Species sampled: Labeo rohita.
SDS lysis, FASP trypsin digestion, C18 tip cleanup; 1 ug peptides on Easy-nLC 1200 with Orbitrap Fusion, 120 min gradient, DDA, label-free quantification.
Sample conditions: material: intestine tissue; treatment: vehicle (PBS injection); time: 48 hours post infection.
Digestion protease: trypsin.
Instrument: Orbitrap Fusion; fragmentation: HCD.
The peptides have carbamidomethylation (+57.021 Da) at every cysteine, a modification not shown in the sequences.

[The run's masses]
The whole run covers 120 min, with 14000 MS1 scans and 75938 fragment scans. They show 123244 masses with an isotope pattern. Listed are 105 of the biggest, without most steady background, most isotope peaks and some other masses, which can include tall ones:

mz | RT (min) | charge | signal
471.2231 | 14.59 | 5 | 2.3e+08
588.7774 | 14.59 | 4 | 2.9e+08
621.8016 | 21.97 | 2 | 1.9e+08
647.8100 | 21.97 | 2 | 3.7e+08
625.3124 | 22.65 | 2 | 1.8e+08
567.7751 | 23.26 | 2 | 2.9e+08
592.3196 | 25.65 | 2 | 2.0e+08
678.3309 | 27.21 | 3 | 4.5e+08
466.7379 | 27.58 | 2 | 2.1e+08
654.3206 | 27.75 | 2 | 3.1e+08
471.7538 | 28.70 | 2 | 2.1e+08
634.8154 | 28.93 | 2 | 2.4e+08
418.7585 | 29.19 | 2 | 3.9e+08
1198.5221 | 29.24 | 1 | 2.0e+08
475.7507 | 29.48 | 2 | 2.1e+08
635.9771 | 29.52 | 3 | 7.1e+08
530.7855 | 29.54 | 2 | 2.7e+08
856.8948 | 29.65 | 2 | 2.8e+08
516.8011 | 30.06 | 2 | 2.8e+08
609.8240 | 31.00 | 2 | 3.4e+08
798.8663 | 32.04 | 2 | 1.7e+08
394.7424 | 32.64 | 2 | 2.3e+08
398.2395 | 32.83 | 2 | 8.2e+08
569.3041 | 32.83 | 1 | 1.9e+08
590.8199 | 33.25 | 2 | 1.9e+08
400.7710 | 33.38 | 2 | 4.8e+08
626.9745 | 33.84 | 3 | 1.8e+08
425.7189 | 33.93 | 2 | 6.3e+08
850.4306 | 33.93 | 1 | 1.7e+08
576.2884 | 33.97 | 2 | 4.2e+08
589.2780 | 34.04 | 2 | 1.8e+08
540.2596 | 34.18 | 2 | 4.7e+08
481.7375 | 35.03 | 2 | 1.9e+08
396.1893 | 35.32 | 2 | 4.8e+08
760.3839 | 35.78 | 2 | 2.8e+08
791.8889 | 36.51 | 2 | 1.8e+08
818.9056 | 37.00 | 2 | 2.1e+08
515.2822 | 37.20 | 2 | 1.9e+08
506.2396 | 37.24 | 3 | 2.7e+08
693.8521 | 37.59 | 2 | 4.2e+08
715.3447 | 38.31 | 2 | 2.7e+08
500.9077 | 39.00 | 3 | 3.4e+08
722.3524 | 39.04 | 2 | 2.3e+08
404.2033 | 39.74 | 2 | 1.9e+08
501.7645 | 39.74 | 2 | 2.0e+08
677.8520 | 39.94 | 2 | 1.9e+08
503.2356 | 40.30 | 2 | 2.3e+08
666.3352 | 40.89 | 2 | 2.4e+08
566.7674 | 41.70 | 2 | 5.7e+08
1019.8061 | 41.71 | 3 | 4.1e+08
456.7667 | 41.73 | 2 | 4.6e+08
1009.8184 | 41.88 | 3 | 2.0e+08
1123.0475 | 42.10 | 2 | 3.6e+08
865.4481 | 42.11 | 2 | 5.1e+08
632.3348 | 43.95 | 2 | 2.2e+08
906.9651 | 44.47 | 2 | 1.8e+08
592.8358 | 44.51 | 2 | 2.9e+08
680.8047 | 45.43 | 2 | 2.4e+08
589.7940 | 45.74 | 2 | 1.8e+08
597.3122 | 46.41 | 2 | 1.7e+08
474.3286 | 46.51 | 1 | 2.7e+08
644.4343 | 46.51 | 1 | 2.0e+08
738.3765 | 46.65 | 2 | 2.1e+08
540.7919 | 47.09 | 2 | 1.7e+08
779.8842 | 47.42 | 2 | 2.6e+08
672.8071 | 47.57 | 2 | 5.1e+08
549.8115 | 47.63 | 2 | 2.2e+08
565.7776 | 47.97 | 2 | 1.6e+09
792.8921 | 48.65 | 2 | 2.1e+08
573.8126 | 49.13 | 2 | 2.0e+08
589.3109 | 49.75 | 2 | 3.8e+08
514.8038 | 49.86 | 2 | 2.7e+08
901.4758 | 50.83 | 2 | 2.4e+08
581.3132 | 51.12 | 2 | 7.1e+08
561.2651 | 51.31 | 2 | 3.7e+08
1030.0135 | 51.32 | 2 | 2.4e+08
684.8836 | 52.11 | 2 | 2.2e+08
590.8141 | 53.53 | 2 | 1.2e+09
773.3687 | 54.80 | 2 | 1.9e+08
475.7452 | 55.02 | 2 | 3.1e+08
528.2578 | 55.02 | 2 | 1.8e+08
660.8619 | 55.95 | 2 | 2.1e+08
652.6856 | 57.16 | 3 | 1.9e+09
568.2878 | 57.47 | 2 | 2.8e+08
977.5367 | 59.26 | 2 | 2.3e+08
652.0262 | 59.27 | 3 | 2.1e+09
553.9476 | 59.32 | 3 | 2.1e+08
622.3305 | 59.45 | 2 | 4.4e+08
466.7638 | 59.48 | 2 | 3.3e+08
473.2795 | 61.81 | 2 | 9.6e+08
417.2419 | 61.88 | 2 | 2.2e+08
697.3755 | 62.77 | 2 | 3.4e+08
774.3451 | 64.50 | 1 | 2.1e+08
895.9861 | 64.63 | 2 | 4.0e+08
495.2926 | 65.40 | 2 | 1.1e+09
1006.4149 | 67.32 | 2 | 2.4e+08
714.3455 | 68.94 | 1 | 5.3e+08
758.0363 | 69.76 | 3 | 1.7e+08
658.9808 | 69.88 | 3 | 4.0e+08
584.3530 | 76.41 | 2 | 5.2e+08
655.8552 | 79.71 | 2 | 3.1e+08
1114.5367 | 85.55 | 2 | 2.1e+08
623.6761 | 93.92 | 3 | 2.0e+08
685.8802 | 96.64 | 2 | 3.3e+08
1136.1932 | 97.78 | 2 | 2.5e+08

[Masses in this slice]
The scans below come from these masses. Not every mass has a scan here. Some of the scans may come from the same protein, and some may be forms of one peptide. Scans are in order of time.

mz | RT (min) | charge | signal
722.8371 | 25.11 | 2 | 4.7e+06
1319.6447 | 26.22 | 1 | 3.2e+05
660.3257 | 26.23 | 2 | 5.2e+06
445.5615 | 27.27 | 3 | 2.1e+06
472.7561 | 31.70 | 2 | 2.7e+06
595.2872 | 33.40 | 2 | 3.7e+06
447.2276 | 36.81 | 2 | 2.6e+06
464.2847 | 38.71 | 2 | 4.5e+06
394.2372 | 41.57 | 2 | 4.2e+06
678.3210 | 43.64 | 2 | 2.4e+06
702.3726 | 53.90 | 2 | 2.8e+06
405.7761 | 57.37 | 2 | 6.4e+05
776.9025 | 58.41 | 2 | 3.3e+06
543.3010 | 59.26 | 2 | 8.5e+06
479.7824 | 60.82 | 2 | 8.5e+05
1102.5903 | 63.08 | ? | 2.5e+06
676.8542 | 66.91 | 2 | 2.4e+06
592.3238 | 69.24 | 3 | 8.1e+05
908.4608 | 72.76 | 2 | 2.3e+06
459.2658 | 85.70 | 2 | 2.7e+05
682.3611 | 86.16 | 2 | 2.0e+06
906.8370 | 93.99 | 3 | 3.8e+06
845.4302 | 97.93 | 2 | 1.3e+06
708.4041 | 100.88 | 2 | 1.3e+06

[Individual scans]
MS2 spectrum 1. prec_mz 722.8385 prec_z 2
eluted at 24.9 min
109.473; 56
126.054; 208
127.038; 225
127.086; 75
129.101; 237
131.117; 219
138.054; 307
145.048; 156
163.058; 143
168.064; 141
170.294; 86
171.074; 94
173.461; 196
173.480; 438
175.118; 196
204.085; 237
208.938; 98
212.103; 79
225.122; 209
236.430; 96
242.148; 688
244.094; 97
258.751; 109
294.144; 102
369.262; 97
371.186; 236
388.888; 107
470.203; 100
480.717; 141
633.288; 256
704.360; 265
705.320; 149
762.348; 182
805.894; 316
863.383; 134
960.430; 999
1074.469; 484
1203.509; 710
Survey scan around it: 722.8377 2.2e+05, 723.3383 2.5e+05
Candidate: LQENPTEQNSER (99%)
Protein: Zinc-binding protein A33 (H4Q32_004326, A0ABQ8MY51)
Peak annotations:
960.430,y8
1203.509,y10
242.148,b2
1074.469,y9
633.288,y5
371.186,b3
225.122,b2-NH3
175.118,y1
480.717,y8++
863.383,y7

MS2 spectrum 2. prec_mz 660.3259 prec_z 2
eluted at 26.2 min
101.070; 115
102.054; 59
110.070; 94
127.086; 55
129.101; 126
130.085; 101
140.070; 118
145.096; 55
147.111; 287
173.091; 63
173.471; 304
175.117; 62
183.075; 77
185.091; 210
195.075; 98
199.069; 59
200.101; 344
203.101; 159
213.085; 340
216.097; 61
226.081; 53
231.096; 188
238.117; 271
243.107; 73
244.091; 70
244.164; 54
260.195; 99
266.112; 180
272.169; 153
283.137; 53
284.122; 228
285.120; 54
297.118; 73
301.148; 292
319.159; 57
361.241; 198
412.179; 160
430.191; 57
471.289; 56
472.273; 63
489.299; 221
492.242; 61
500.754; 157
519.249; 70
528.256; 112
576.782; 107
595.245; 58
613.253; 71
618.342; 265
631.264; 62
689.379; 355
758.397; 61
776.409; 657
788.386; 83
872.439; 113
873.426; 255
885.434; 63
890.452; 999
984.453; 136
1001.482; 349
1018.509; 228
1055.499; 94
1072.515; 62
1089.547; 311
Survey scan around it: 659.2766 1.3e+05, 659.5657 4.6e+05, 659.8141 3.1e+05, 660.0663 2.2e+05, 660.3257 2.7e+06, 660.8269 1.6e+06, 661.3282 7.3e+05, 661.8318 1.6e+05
Candidate: ETAQNSAEQTIK (99%)
Protein: Zinc-binding protein A33 (H4Q32_004326, A0ABQ8MY51)
Peak annotations:
890.452,y8
776.409,y7
689.379,y6
1001.482,y9-NH3
200.101,internal AQ
213.085,b2-H2O
1089.547,y10
301.148,internal TAQ
147.111,y1
618.342,y5
873.426,y8-NH3
284.122,b3-H2O
1018.509,y9
489.299,y4
361.241,y3
231.096,b2
412.179,b4-H2O
203.101,a2
500.754,y9-H2O++
129.101,y1-H2O
101.070,imm(Q)
872.439,y8-H2O
130.085,y1-NH3
260.195,y2
243.107,internal QN
613.253,b6-H2O
472.273,y4-NH3
173.091,internal TA
1072.515,y10-NH3
631.264,b6
758.397,y7-H2O
102.054,a1
430.191,b4
471.289,y4-H2O
145.096,internal TA-CO
283.137,internal TAQ-H2O

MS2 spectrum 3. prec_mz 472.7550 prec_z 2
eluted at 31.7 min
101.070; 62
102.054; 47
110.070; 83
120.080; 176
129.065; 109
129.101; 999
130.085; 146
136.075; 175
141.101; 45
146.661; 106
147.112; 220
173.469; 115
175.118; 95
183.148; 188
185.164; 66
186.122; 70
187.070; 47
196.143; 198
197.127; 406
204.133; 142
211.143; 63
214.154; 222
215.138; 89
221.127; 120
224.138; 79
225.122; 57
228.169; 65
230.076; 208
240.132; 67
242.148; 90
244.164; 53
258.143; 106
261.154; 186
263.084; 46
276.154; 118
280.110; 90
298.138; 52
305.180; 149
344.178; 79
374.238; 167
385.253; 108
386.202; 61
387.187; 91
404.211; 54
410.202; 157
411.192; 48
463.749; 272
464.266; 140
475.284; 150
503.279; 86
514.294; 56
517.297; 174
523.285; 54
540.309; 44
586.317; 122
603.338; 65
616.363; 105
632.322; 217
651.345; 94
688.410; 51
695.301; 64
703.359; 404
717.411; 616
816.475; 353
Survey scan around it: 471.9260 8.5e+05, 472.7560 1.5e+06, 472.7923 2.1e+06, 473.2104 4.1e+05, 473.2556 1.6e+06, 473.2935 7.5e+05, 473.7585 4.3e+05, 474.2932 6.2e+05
Candidate: QIADLQEK (99%)
Protein: Zinc-binding protein A33 (H4Q32_004326, A0ABQ8MY51)
Peak annotations:
129.101,y1-H2O
703.359,y6
463.749,prec-H2O++
214.154,a2
147.112,y1
632.322,y5
517.297,y4
410.202,b4-H2O
130.085,y1-NH3
276.154,y2
258.143,y2-H2O
651.345,b6-H2O
387.187,y3-NH3
242.148,b2
224.138,b2-H2O
101.070,a1
386.202,y3-H2O
225.122,b2-NH3
523.285,b5-H2O
404.211,y3
102.054,imm(E)
Likely co-fragmented peptide: KVTLELGGK [z=2] - y2 204.133, b2 228.169, y3 261.154, y4 374.238, y5 503.279, y6 616.363, y7 717.411, y8 816.475

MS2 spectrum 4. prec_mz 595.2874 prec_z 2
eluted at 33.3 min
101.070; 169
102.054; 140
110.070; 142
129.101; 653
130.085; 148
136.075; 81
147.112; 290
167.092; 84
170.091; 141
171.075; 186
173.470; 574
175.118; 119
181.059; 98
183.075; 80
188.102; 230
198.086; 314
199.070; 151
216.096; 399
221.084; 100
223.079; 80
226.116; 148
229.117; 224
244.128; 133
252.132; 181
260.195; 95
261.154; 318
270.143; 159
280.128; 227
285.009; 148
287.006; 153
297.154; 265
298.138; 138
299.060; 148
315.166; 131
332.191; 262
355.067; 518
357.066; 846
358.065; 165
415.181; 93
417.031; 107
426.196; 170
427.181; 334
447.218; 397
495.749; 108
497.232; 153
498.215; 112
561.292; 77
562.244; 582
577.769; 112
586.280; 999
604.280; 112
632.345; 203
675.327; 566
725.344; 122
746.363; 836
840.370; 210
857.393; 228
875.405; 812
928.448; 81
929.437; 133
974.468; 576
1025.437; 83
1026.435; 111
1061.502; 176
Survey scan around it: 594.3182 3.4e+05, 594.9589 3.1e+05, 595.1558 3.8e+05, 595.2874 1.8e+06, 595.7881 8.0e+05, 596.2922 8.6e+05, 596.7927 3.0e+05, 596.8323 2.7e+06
Candidate: QSVEALDDANK (99%)
Protein: Zinc-binding protein A33 (H4Q32_004326, A0ABQ8MY51)
Peak annotations:
586.280,prec-H2O++
746.363,y7
875.405,y8
129.101,y1-H2O
562.244,y5
974.468,y9
675.327,y6
216.096,b2
447.218,y4
427.181,b4-NH3
261.154,y2
198.086,b2-H2O
147.112,y1
297.154,b3-H2O
332.191,y3
188.102,a2
857.393,y8-H2O
229.117,internal VE
840.370,b8-H2O
1061.502,y10
426.196,b4-H2O
101.070,a1
497.232,b5-H2O
199.070,b2-NH3
130.085,y1-NH3
102.054,imm(E)
298.138,b3-NH3
244.128,y2-NH3
315.166,b3
725.344,b7-H2O
498.215,b5-NH3
1026.435,b10-NH3
415.181,internal ALDD

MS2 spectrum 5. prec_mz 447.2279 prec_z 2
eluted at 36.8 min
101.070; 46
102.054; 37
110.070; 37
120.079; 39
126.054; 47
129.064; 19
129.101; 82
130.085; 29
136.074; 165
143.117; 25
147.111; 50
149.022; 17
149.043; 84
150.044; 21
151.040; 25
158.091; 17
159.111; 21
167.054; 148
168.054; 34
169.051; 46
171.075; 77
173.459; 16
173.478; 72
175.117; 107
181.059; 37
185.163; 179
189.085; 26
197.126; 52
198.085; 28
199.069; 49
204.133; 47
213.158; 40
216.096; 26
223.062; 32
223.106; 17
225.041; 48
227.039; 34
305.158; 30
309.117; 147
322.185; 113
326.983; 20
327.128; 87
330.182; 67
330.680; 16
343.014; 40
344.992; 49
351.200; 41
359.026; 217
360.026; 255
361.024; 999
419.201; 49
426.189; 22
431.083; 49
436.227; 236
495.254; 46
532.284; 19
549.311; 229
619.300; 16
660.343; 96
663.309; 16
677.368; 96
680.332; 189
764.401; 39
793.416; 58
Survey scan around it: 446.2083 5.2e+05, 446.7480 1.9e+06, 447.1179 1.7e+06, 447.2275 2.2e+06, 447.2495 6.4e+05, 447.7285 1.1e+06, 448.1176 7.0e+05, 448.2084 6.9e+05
Candidate: ESQLNFR (99%)
Protein: Zinc-binding protein A33 (H4Q32_004326, A0ABQ8MY51)
Peak annotations:
436.227,y3
549.311,y4
322.185,y2
175.117,y1
660.343,y5-NH3
677.368,y5
327.128,b3-H2O
199.069,b2-H2O
419.201,y3-NH3
101.070,imm(Q)
120.079,imm(F)
764.401,y6
102.054,a1
305.158,y2-NH3
189.085,a2
532.284,y4-NH3
158.091,y1-NH3

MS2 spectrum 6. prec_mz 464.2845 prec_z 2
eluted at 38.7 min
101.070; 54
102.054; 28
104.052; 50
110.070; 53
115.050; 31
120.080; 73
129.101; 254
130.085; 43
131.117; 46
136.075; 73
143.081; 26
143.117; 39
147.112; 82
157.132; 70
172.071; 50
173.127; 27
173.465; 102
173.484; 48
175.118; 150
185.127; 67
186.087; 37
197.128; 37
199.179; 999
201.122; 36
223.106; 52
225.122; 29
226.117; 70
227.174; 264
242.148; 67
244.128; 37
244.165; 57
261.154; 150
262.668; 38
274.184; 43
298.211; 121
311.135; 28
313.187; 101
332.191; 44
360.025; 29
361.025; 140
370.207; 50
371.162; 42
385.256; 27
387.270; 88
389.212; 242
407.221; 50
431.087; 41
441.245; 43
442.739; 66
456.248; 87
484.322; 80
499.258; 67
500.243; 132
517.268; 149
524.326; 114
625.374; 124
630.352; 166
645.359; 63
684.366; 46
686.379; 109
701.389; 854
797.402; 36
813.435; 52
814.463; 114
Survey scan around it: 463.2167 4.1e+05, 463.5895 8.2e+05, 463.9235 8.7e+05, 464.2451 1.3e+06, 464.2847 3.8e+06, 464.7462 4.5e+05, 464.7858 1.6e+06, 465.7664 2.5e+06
Candidate: LIALQGANK (99%)
Protein: Zinc-binding protein A33 (H4Q32_004326, A0ABQ8MY51)
Peak annotations:
199.179,a2
701.389,y7
227.174,b2
129.101,y1-H2O
389.212,y4
630.352,y6
261.154,y2
517.268,y5
500.243,y5-NH3
298.211,b3
313.187,internal ALQ
147.112,y1
157.132,internal IA-CO
242.148,internal LQ
185.127,internal IA
101.070,imm(Q)
370.207,internal ALQG
684.366,y7-NH3
332.191,y3
130.085,y1-NH3
371.162,internal QGAN
244.128,y2-NH3
186.087,internal QG

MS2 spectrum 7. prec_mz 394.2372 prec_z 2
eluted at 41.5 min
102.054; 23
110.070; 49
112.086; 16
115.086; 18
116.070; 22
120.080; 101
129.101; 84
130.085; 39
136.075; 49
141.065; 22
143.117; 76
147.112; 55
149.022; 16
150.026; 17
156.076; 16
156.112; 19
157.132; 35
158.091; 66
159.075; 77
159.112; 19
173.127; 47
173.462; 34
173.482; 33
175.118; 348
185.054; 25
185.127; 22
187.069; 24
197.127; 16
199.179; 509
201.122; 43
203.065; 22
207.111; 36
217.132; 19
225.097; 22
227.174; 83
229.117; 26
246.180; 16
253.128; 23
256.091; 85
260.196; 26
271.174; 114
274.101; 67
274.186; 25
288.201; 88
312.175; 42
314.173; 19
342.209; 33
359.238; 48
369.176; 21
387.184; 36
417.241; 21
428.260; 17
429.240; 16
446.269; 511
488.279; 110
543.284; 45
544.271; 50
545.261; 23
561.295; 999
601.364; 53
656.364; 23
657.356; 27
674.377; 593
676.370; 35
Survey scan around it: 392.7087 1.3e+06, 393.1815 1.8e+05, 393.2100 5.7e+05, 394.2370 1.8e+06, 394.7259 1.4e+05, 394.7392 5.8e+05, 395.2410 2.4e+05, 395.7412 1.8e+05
Candidate: ILDSALR (98%)
Protein: a variant or close relative of Poly [ADP-ribose] polymerase (ROHU_007481, A0A498MI44)
Peak annotations:
561.295,y5
674.377,y6
446.269,y4
199.179,a2
175.118,y1
271.174,y2-NH3
288.201,y2
256.091,internal DSA-H2O
227.174,b2
159.075,internal SA
274.101,internal DSA
158.091,y1-NH3
544.271,y5-NH3
359.238,y3
543.284,y5-H2O
201.122,internal LD-CO
387.184,internal LDSA
157.132,internal AL-CO
342.209,y3-NH3
657.356,y6-NH3
229.117,internal LD
185.054,internal DS-H2O
656.364,y6-H2O
185.127,internal AL
141.065,internal SA-H2O
203.065,internal DS
428.260,y4-H2O
112.086,imm(R-NH3)

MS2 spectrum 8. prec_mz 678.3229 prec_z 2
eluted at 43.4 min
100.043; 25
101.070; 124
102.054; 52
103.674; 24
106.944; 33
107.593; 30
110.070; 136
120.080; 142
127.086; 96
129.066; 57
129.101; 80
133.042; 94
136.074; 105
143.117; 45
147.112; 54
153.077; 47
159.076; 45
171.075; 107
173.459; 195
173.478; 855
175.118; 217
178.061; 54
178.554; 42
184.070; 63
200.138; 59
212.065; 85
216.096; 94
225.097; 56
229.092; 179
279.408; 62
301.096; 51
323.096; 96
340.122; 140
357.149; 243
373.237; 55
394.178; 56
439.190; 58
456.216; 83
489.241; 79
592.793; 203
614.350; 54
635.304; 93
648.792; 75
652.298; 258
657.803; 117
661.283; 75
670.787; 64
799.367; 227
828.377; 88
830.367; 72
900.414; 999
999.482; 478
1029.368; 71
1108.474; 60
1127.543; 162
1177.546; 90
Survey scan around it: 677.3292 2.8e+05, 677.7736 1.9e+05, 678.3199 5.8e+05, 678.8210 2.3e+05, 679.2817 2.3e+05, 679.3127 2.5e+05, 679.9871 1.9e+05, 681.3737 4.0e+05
Candidate: NNQVTFYNAER (99%)
Protein: Zinc-binding protein A33 (H4Q32_004326, A0ABQ8MY51)
Peak annotations:
900.414,y7
999.482,y8
652.298,y5
357.149,b3
799.367,y6
175.118,y1
229.092,b2
1127.543,y9
120.080,imm(F)
340.122,b3-NH3
101.070,imm(Q)
136.074,imm(Y)
212.065,b2-NH3
456.216,b4
489.241,y4
439.190,b4-NH3
102.054,imm(E)

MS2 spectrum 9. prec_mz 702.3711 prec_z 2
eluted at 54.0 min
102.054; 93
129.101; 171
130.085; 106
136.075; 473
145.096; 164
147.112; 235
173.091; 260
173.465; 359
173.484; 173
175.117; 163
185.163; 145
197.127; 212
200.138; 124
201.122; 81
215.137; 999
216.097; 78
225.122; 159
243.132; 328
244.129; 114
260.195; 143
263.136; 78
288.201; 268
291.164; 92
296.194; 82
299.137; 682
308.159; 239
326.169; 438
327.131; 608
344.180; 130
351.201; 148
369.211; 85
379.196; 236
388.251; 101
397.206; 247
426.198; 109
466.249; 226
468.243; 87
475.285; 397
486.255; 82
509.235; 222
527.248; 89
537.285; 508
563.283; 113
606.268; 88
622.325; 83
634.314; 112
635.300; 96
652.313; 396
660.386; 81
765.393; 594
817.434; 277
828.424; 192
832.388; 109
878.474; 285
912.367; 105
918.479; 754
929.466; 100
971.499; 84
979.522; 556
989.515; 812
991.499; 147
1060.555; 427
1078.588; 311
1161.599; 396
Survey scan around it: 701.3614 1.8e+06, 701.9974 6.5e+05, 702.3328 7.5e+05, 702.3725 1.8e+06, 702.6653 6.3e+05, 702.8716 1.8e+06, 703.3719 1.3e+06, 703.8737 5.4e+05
Candidate: ELTAATDNISQLK (99%)
Protein: Zinc-binding protein A33 (H4Q32_004326, A0ABQ8MY51)
Peak annotations:
215.137,a2
989.515,y9
918.479,y8
326.169,b3-H2O
1060.555,y10
475.285,y4
1161.599,y11
243.132,b2
817.434,y7
173.091,internal TA
397.206,b4-H2O
147.112,y1
129.101,y1-H2O
145.096,internal TA-CO
225.122,b2-H2O
260.195,y2
344.180,b3
244.129,internal TAA
130.085,y1-NH3
388.251,y3
102.054,a1
468.243,b5-H2O
971.499,y9-H2O
486.255,b5
201.122,internal IS
216.097,internal SQ
Likely co-fragmented peptide: YYVTIIDAPGHR [z=2] - y1 175.117, b2 327.131, b3 426.198, y4 466.249, b4 527.248, y5 537.285, y6 652.313, y7 765.393, y8 878.474, y9 979.522, y10 1078.588

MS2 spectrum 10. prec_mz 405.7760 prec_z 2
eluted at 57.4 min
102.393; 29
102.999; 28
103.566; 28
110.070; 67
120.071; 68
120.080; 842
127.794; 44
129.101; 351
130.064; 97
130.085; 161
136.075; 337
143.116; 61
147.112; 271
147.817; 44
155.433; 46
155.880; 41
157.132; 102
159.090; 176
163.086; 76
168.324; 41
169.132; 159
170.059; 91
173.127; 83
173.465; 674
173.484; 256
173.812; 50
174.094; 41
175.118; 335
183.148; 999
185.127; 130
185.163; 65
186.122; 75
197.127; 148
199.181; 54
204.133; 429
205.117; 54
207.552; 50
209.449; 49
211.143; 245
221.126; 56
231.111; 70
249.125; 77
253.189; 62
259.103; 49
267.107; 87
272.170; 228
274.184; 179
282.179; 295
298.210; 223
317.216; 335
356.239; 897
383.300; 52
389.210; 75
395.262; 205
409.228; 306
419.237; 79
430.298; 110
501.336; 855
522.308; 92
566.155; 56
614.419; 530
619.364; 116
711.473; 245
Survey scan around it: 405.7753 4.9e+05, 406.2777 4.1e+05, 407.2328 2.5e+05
Candidate: VPIALLGK (99%)
Protein: Cytochrome P450 7B1 (H4Q32_004390, A0ABQ8MY86)
Peak annotations:
356.239,y7++
501.336,y5
614.419,y6
204.133,y2
129.101,y1-H2O
317.216,y3
282.179,internal PIA
147.112,y1
711.473,y7
298.210,internal IAL
395.262,internal PIAL
130.085,y1-NH3
169.132,a2
197.127,b2
430.298,y4
186.122,y2-H2O

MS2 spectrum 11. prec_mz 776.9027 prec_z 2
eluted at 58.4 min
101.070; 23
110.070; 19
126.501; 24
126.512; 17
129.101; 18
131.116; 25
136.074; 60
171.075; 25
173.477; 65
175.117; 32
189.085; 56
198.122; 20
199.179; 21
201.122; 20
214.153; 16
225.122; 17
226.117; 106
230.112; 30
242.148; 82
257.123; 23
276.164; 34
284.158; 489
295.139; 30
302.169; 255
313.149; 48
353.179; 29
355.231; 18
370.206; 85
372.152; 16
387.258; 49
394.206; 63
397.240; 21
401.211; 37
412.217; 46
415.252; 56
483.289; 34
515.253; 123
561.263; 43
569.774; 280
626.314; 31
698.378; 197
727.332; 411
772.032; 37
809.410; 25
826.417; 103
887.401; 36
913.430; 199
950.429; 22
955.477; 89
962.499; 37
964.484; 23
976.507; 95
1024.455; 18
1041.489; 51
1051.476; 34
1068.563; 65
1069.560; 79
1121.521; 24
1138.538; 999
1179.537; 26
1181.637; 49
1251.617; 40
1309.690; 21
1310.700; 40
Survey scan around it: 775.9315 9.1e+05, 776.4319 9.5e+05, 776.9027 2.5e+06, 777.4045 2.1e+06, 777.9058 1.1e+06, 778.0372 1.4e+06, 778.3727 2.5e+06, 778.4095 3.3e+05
Candidate: TSLLPQSVPDNPER (99%)
Protein: Zinc-binding protein A33 (H4Q32_004326, A0ABQ8MY51)
Peak annotations:
1138.538,y10
284.158,b3-H2O
727.332,y6
569.774,y10++
302.169,b3
913.430,y8
515.253,y4
226.117,internal PQ
415.252,b4
189.085,b2
1041.489,y9
387.258,a4
313.149,internal PQS
412.217,internal PQSV
561.263,y10-NH3++
1251.617,y11
401.211,y3
175.117,y1
626.314,y11++
295.139,internal PQS-H2O
171.075,b2-H2O
1121.521,y10-NH3
101.070,imm(Q)
397.240,b4-H2O
198.122,internal PQ-CO
201.122,internal SL
1024.455,y9-NH3

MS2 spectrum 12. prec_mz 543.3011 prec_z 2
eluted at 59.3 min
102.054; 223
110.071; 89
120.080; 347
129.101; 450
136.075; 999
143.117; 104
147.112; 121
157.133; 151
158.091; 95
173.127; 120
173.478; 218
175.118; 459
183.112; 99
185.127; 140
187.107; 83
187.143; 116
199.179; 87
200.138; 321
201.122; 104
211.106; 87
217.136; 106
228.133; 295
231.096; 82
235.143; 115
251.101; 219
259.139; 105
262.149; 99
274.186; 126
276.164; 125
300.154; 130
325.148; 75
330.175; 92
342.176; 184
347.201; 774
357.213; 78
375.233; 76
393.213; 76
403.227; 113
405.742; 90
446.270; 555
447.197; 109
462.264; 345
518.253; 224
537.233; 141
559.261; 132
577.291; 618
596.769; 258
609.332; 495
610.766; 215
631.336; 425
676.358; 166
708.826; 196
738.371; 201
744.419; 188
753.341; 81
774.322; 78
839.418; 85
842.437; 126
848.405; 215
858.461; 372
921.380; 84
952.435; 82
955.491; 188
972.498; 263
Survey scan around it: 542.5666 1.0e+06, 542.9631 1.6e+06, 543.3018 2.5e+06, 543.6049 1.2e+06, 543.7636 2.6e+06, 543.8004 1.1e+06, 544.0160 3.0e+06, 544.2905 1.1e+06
Candidate: INNLLDEVR (99%)
Protein: Zinc-binding protein A33 (H4Q32_004326, A0ABQ8MY51)
Peak annotations:
175.118,y1
631.336,y5
858.461,y7
200.138,a2
228.133,b2
972.498,y8
518.253,y4
102.054,imm(E)
744.419,y6
342.176,b3
274.186,y2
403.227,y3
158.091,y1-NH3
211.106,b2-NH3
325.148,b3-NH3
Likely co-fragmented peptide: IKDLLAEGDVDSLSR [z=3] - y2 262.149, b3 357.213, y3 375.233, y4 462.264, y5 577.291, y6 676.358, y8 848.405

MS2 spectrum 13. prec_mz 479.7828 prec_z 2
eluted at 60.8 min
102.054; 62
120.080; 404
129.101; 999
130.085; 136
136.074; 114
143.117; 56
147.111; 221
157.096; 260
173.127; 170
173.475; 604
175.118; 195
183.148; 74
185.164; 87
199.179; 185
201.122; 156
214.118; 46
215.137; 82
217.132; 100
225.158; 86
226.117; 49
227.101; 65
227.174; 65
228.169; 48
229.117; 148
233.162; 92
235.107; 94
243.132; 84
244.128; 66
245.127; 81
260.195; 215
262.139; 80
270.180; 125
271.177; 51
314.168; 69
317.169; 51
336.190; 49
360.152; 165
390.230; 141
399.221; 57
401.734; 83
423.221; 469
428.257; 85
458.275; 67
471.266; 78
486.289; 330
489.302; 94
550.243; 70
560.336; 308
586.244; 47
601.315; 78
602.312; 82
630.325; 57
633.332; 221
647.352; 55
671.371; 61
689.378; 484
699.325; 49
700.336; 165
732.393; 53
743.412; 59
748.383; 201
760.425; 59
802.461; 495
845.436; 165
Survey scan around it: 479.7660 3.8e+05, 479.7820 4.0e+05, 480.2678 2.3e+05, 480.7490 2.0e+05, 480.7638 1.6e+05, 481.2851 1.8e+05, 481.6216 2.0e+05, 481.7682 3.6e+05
Candidate: [+43.0058]-ILEAVKDK (85%)
Protein: Poly [ADP-ribose] polymerase (ROHU_007481, A0A498MI44)
Peak annotations:
129.101,a1
802.461,y7
689.378,y6
560.336,y5
157.096,b1
147.111,y1
390.230,y3
130.085,y1-NH3
270.180,b2
489.302,y4
401.734,y7++
262.139,y2
471.266,prec-NH3++
314.168,internal LEA
244.128,y2-H2O
102.054,imm(E)
671.371,y6-H2O
399.221,b3
336.190,y6-H2O++

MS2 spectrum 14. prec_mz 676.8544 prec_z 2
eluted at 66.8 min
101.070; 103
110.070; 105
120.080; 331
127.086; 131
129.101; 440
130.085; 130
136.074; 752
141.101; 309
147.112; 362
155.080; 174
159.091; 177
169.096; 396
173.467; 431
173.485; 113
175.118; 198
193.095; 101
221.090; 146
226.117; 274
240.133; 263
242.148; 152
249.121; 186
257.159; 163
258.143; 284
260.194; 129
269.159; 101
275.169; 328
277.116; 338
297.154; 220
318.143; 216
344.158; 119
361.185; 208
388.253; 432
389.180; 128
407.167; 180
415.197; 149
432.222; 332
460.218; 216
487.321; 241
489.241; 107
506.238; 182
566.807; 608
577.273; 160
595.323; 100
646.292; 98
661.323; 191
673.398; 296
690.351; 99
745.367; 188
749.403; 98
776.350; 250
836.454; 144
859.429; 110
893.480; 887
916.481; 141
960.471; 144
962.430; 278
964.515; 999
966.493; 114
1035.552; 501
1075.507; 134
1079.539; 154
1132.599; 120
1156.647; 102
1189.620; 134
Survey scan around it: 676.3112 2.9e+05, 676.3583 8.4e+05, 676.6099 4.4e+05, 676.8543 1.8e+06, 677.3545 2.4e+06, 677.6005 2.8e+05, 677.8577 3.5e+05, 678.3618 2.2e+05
Candidate: YGPAAGYWVIQK (99%)
Protein: Zinc-binding protein A33 (H4Q32_004326, A0ABQ8MY51)
Peak annotations:
964.515,y8
893.480,y7
136.074,imm(Y)
566.807,y10++
1035.552,y9
129.101,y1-H2O
388.253,y3
169.096,internal PA
147.112,y1
432.222,a5
275.169,y2
141.101,internal PA-CO
673.398,y5
258.143,y2-NH3
226.117,internal GPA
240.133,internal PAA
487.321,y4
297.154,internal GPAA
460.218,b5
318.143,b3
361.185,a4
506.238,internal GYWV
407.167,internal GYW
159.091,imm(W)
155.080,internal GP
257.159,y2-H2O
242.148,internal IQ
221.090,b2
836.454,y6
1189.620,y11
127.086,internal GP-CO
130.085,y1-NH3
389.180,b4
1132.599,y10
101.070,imm(Q)
193.095,a2
595.323,y11++
646.292,internal PAAGYW
Likely co-fragmented peptide: FEIWDTAGQER [z=2] - y1 175.118, b2 277.116, y4 489.241, y6 661.323, y7 776.350, y8 962.430, y9 1075.507

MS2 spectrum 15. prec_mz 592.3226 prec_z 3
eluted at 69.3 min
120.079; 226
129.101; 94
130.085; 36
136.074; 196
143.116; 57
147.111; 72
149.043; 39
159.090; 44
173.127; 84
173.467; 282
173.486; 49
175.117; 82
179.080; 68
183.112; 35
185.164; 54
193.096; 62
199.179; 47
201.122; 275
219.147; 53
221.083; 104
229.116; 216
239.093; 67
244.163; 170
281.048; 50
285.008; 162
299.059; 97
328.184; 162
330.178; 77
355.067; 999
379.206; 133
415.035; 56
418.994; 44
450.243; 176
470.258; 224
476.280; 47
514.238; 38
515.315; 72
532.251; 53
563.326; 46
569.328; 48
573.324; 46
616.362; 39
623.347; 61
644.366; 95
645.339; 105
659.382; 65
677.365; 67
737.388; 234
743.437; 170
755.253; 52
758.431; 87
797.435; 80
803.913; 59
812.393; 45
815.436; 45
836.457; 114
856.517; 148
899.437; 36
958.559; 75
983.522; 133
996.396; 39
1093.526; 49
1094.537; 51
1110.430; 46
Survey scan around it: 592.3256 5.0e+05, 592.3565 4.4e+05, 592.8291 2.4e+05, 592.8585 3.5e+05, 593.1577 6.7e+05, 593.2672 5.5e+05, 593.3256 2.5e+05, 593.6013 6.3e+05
Candidate: KGMNTLIGYDLVPEPK (90%)
Protein: Poly [ADP-ribose] polymerase (ROHU_007481, A0A498MI44)
Peak annotations:
470.258,y4
136.074,imm(Y)
244.163,y2
645.339,b6
129.101,y1-H2O
797.435,y7
147.111,y1
532.251,b5
1094.537,b10 13C
1093.526,b10
569.328,y5
815.436,b8
514.238,b5-H2O
130.085,y1-NH3

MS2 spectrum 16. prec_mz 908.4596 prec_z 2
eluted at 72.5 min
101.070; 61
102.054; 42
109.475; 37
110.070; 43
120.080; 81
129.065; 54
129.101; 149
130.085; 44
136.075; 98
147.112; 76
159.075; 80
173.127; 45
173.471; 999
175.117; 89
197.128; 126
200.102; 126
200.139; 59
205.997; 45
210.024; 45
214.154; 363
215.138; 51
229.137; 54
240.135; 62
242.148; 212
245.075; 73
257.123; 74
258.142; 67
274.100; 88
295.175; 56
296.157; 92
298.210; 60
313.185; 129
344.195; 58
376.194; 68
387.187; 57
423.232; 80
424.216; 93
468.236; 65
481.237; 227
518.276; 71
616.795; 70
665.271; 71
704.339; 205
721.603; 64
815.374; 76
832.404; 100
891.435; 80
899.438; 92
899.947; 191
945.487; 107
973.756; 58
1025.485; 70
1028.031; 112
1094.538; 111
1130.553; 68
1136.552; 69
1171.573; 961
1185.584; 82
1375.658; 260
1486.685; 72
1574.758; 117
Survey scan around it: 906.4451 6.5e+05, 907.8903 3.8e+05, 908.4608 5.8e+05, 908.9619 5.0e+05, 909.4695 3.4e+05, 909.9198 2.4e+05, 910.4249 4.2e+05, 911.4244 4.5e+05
Candidate: QIAQGFPELQGELEEK (99%)
Protein: Zinc-binding protein A33 (H4Q32_004326, A0ABQ8MY51)
Peak annotations:
1171.573,y10
214.154,a2
1375.658,y12
481.237,b5-NH3
242.148,b2
704.339,y6
899.947,prec-NH3++
129.101,y1-H2O
313.185,b3
200.102,internal AQ
1574.758,y14
1094.538,b10-H2O
945.487,y8
832.404,y7
424.216,b4-NH3
899.438,prec-H2O++
296.157,b3-NH3
120.080,imm(F)
423.232,b4-H2O
147.112,y1
815.374,y7-NH3
257.123,internal AQG
1486.685,y13-NH3
518.276,y4
258.142,y2-H2O
101.070,a1
387.187,y3-H2O
295.175,b3-H2O
130.085,y1-NH3
102.054,imm(E)

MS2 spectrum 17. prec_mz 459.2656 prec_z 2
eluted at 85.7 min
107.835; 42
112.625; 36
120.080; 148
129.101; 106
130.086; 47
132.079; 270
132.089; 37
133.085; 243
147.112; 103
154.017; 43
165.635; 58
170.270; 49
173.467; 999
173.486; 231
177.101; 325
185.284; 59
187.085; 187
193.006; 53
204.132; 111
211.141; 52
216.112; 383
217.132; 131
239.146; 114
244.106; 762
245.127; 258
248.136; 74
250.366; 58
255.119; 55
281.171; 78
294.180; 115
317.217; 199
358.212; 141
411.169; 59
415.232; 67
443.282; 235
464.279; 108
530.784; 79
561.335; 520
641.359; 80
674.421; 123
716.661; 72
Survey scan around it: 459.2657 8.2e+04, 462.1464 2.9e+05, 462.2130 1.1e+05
Candidate: GWIPFLGK (99%)
Protein: Cytochrome P450 7B1 (H4Q32_004390, A0ABQ8MY86)
Peak annotations:
244.106,b2
561.335,y5
216.112,a2
317.217,y3
120.080,imm(F)
358.212,internal IPF
674.421,y6
204.132,y2
464.279,y4
129.101,y1-H2O
147.112,y1
281.171,y5++
415.232,internal PFLG
130.086,y1-NH3

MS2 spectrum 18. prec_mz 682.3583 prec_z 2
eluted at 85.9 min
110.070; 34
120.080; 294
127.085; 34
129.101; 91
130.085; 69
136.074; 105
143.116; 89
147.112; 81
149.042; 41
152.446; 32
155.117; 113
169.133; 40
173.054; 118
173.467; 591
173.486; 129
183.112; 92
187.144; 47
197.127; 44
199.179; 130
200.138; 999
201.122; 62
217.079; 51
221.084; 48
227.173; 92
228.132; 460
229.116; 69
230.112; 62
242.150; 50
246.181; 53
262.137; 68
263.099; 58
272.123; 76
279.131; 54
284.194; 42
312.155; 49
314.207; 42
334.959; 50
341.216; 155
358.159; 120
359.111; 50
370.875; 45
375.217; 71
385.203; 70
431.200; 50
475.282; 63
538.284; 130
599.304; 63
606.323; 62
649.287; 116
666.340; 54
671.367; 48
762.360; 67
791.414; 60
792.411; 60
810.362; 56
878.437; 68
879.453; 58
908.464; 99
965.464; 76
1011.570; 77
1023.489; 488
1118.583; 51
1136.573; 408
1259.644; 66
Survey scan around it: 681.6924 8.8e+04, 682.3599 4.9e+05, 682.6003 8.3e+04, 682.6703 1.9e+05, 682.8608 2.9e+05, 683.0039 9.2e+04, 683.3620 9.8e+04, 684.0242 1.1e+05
Candidate: NLIDEIQYLDK (99%)
Protein: Zinc-binding protein A33 (H4Q32_004326, A0ABQ8MY51)
Peak annotations:
200.138,a2
1023.489,y8
228.132,b2
1136.573,y9
341.216,b3
538.284,y4
199.179,internal LI-CO
358.159,internal IDE
136.074,imm(Y)
908.464,y7
227.173,internal LI
129.101,y1-H2O
147.112,y1
375.217,y3
130.085,y1-NH3
229.116,internal ID
262.137,y2
201.122,internal ID-CO
666.340,y5

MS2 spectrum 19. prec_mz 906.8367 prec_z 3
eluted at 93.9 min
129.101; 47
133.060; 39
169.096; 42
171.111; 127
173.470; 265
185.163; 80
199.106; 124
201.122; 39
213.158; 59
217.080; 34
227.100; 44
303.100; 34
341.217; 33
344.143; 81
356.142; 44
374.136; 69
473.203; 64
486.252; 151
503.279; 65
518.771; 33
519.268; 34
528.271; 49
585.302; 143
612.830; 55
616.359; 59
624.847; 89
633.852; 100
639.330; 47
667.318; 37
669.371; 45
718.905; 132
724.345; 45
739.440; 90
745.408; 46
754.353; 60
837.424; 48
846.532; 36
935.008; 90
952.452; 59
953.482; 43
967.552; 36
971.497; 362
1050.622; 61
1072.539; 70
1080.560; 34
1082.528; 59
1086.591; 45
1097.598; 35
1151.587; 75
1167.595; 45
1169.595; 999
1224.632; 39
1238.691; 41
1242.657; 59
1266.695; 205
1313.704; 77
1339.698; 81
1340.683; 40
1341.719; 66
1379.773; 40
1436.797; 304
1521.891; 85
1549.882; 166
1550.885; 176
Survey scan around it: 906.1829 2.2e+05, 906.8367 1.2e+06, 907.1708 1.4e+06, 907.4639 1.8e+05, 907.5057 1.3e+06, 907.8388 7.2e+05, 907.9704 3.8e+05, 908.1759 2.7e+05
Candidate: VLQELRPTLSELGIPTPEELGIDKA (99%)
Protein: Poly [ADP-ribose] polymerase (ROHU_007481, A0A498MI44)
Peak annotations:
1169.595,y11
971.497,y9
1436.797,b13
1266.695,b11
1550.885,b14 13C
1549.882,b14
486.252,y9++
585.302,y11++
718.905,b13++
171.111,internal LG
199.106,internal PT
633.852,b11++
739.440,b6
624.847,b11-H2O++
1521.891,a14
1339.698,y13
185.163,a2
1151.587,y11-H2O
1072.539,y10
503.279,y5
1050.622,b9
616.359,y6
1242.657,b23-NH3++
213.158,b2
639.330,internal PEELGI
745.408,y7
227.100,internal PE
356.142,internal PEE
953.482,y9-H2O
1379.773,b12
201.122,y2-NH3
217.080,internal SE
341.217,b3

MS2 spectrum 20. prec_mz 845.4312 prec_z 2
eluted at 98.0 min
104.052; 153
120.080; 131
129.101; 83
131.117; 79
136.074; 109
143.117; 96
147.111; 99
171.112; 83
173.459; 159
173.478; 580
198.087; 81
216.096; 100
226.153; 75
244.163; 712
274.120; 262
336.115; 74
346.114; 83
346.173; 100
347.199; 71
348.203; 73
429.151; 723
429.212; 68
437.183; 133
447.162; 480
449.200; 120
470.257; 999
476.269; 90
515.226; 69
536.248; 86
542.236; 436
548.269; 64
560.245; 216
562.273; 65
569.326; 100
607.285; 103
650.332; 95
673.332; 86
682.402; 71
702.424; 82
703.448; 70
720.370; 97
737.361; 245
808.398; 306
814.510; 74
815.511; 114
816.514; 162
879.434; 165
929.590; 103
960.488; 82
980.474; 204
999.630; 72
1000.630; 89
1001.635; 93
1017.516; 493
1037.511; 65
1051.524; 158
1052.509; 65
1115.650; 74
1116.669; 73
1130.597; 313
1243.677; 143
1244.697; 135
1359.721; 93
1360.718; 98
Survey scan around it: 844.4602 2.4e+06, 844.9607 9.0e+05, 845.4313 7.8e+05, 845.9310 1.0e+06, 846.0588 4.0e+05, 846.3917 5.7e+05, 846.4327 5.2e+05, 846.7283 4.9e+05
Against scan 15, this peptide measures about 85.10 Da lighter. Shared peaks include that scan's y1, y2, y4 and y5. Moved by the same mass: scan 15's b5 to 447.162 (b4 here), b6 to 560.245 (b5 here).
Candidate: [+43.0058]-GMNTLIGYDLVPEPK (90%)
Protein: Poly [ADP-ribose] polymerase (ROHU_007481, A0A498MI44)
Peak annotations:
470.257,y4
429.151,b4-H2O
244.163,y2
1017.516,y9
447.162,b4
542.236,b5-H2O
1130.597,y10
560.245,b5
104.052,imm(M)
1243.677,y11
449.200,internal IGYD
136.074,imm(Y)
216.096,internal NT
569.326,y5
147.111,y1
143.117,internal IG-CO
673.332,b6
346.114,b3
171.112,internal IG
129.101,y1-H2O
960.488,y8
198.087,internal NT-H2O
226.153,y2-H2O
336.115,internal GYD
682.402,y6

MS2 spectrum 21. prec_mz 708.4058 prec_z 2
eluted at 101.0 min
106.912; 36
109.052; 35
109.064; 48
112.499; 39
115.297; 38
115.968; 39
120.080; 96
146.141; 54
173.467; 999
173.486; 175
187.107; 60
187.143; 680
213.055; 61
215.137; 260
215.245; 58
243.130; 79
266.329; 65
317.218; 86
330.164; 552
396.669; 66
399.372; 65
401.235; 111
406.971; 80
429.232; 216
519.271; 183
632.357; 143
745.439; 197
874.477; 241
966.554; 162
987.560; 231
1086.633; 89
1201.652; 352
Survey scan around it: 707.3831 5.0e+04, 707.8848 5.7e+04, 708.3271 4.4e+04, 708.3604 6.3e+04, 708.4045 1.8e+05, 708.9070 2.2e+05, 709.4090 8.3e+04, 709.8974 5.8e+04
Candidate: TLDVLELLSDIGK (99%)
Protein: Zinc-binding protein A33 (H4Q32_004326, A0ABQ8MY51)
Peak annotations:
187.143,a2
330.164,b3
1201.652,y11
215.137,b2
874.477,y8
987.560,y9
429.232,b4
745.439,y7
519.271,y5
966.554,b9-H2O
632.357,y6
401.235,a4
1086.633,y10
317.218,y3
243.130,internal LE
187.107,y2-NH3

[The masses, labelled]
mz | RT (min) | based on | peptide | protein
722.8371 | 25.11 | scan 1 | LQENPTEQNSER | Zinc-binding protein A33 (A0ABQ8MY51)
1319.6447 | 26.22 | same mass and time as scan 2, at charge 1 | ETAQNSAEQTIK | Zinc-binding protein A33 (A0ABQ8MY51)
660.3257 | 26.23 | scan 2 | ETAQNSAEQTIK | Zinc-binding protein A33 (A0ABQ8MY51)
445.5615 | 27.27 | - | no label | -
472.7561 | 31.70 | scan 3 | QIADLQEK | Zinc-binding protein A33 (A0ABQ8MY51)
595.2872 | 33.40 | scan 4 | QSVEALDDANK | Zinc-binding protein A33 (A0ABQ8MY51)
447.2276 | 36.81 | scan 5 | ESQLNFR | Zinc-binding protein A33 (A0ABQ8MY51)
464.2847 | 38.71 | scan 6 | LIALQGANK | Zinc-binding protein A33 (A0ABQ8MY51)
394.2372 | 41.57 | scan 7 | ILDSALR | a variant or close relative of Poly [ADP-ribose] polymerase (A0A498MI44)
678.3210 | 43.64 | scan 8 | NNQVTFYNAER | Zinc-binding protein A33 (A0ABQ8MY51)
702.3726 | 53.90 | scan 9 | ELTAATDNISQLK | Zinc-binding protein A33 (A0ABQ8MY51)
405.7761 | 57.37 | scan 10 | VPIALLGK | Cytochrome P450 7B1 (A0ABQ8MY86)
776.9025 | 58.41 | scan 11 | TSLLPQSVPDNPER | Zinc-binding protein A33 (A0ABQ8MY51)
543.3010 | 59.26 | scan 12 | INNLLDEVR | Zinc-binding protein A33 (A0ABQ8MY51)
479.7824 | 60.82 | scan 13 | [+43.0058]-ILEAVKDK | Poly [ADP-ribose] polymerase (A0A498MI44)
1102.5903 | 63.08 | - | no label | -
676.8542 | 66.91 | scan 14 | YGPAAGYWVIQK | Zinc-binding protein A33 (A0ABQ8MY51)
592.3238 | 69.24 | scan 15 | KGMNTLIGYDLVPEPK | Poly [ADP-ribose] polymerase (A0A498MI44)
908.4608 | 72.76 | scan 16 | QIAQGFPELQGELEEK | Zinc-binding protein A33 (A0ABQ8MY51)
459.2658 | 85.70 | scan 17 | GWIPFLGK | Cytochrome P450 7B1 (A0ABQ8MY86)
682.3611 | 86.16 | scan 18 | NLIDEIQYLDK | Zinc-binding protein A33 (A0ABQ8MY51)
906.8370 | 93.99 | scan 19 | VLQELRPTLSELGIPTPEELGIDKA | Poly [ADP-ribose] polymerase (A0A498MI44)
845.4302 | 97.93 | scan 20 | [+43.0058]-GMNTLIGYDLVPEPK | Poly [ADP-ribose] polymerase (A0A498MI44)
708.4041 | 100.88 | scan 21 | TLDVLELLSDIGK | Zinc-binding protein A33 (A0ABQ8MY51)

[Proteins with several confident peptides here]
- Scans 1, 2, 3, 4, 5, 6, 8, 9, 11, 12, 14, 16, 18 and 21: 14 peptides of Zinc-binding protein A33 (H4Q32_004326, A0ABQ8MY51). These scans cover residues 526-538, 556-567, 575-585, 601-609, 619-625, 654-680, 701-725, 825-841, 983-996, 1043-1054 and 1086-1096 of its 1140 residues.
- Scans 7, 13, 15, 19 and 20: 5 peptides of Poly [ADP-ribose] polymerase (ROHU_007481, A0A498MI44) or of its close relatives.
- Scans 10 and 17: 2 peptides of Cytochrome P450 7B1 (H4Q32_004390, A0ABQ8MY86). These scans cover residues 24-31 and 207-214 of its 494 residues.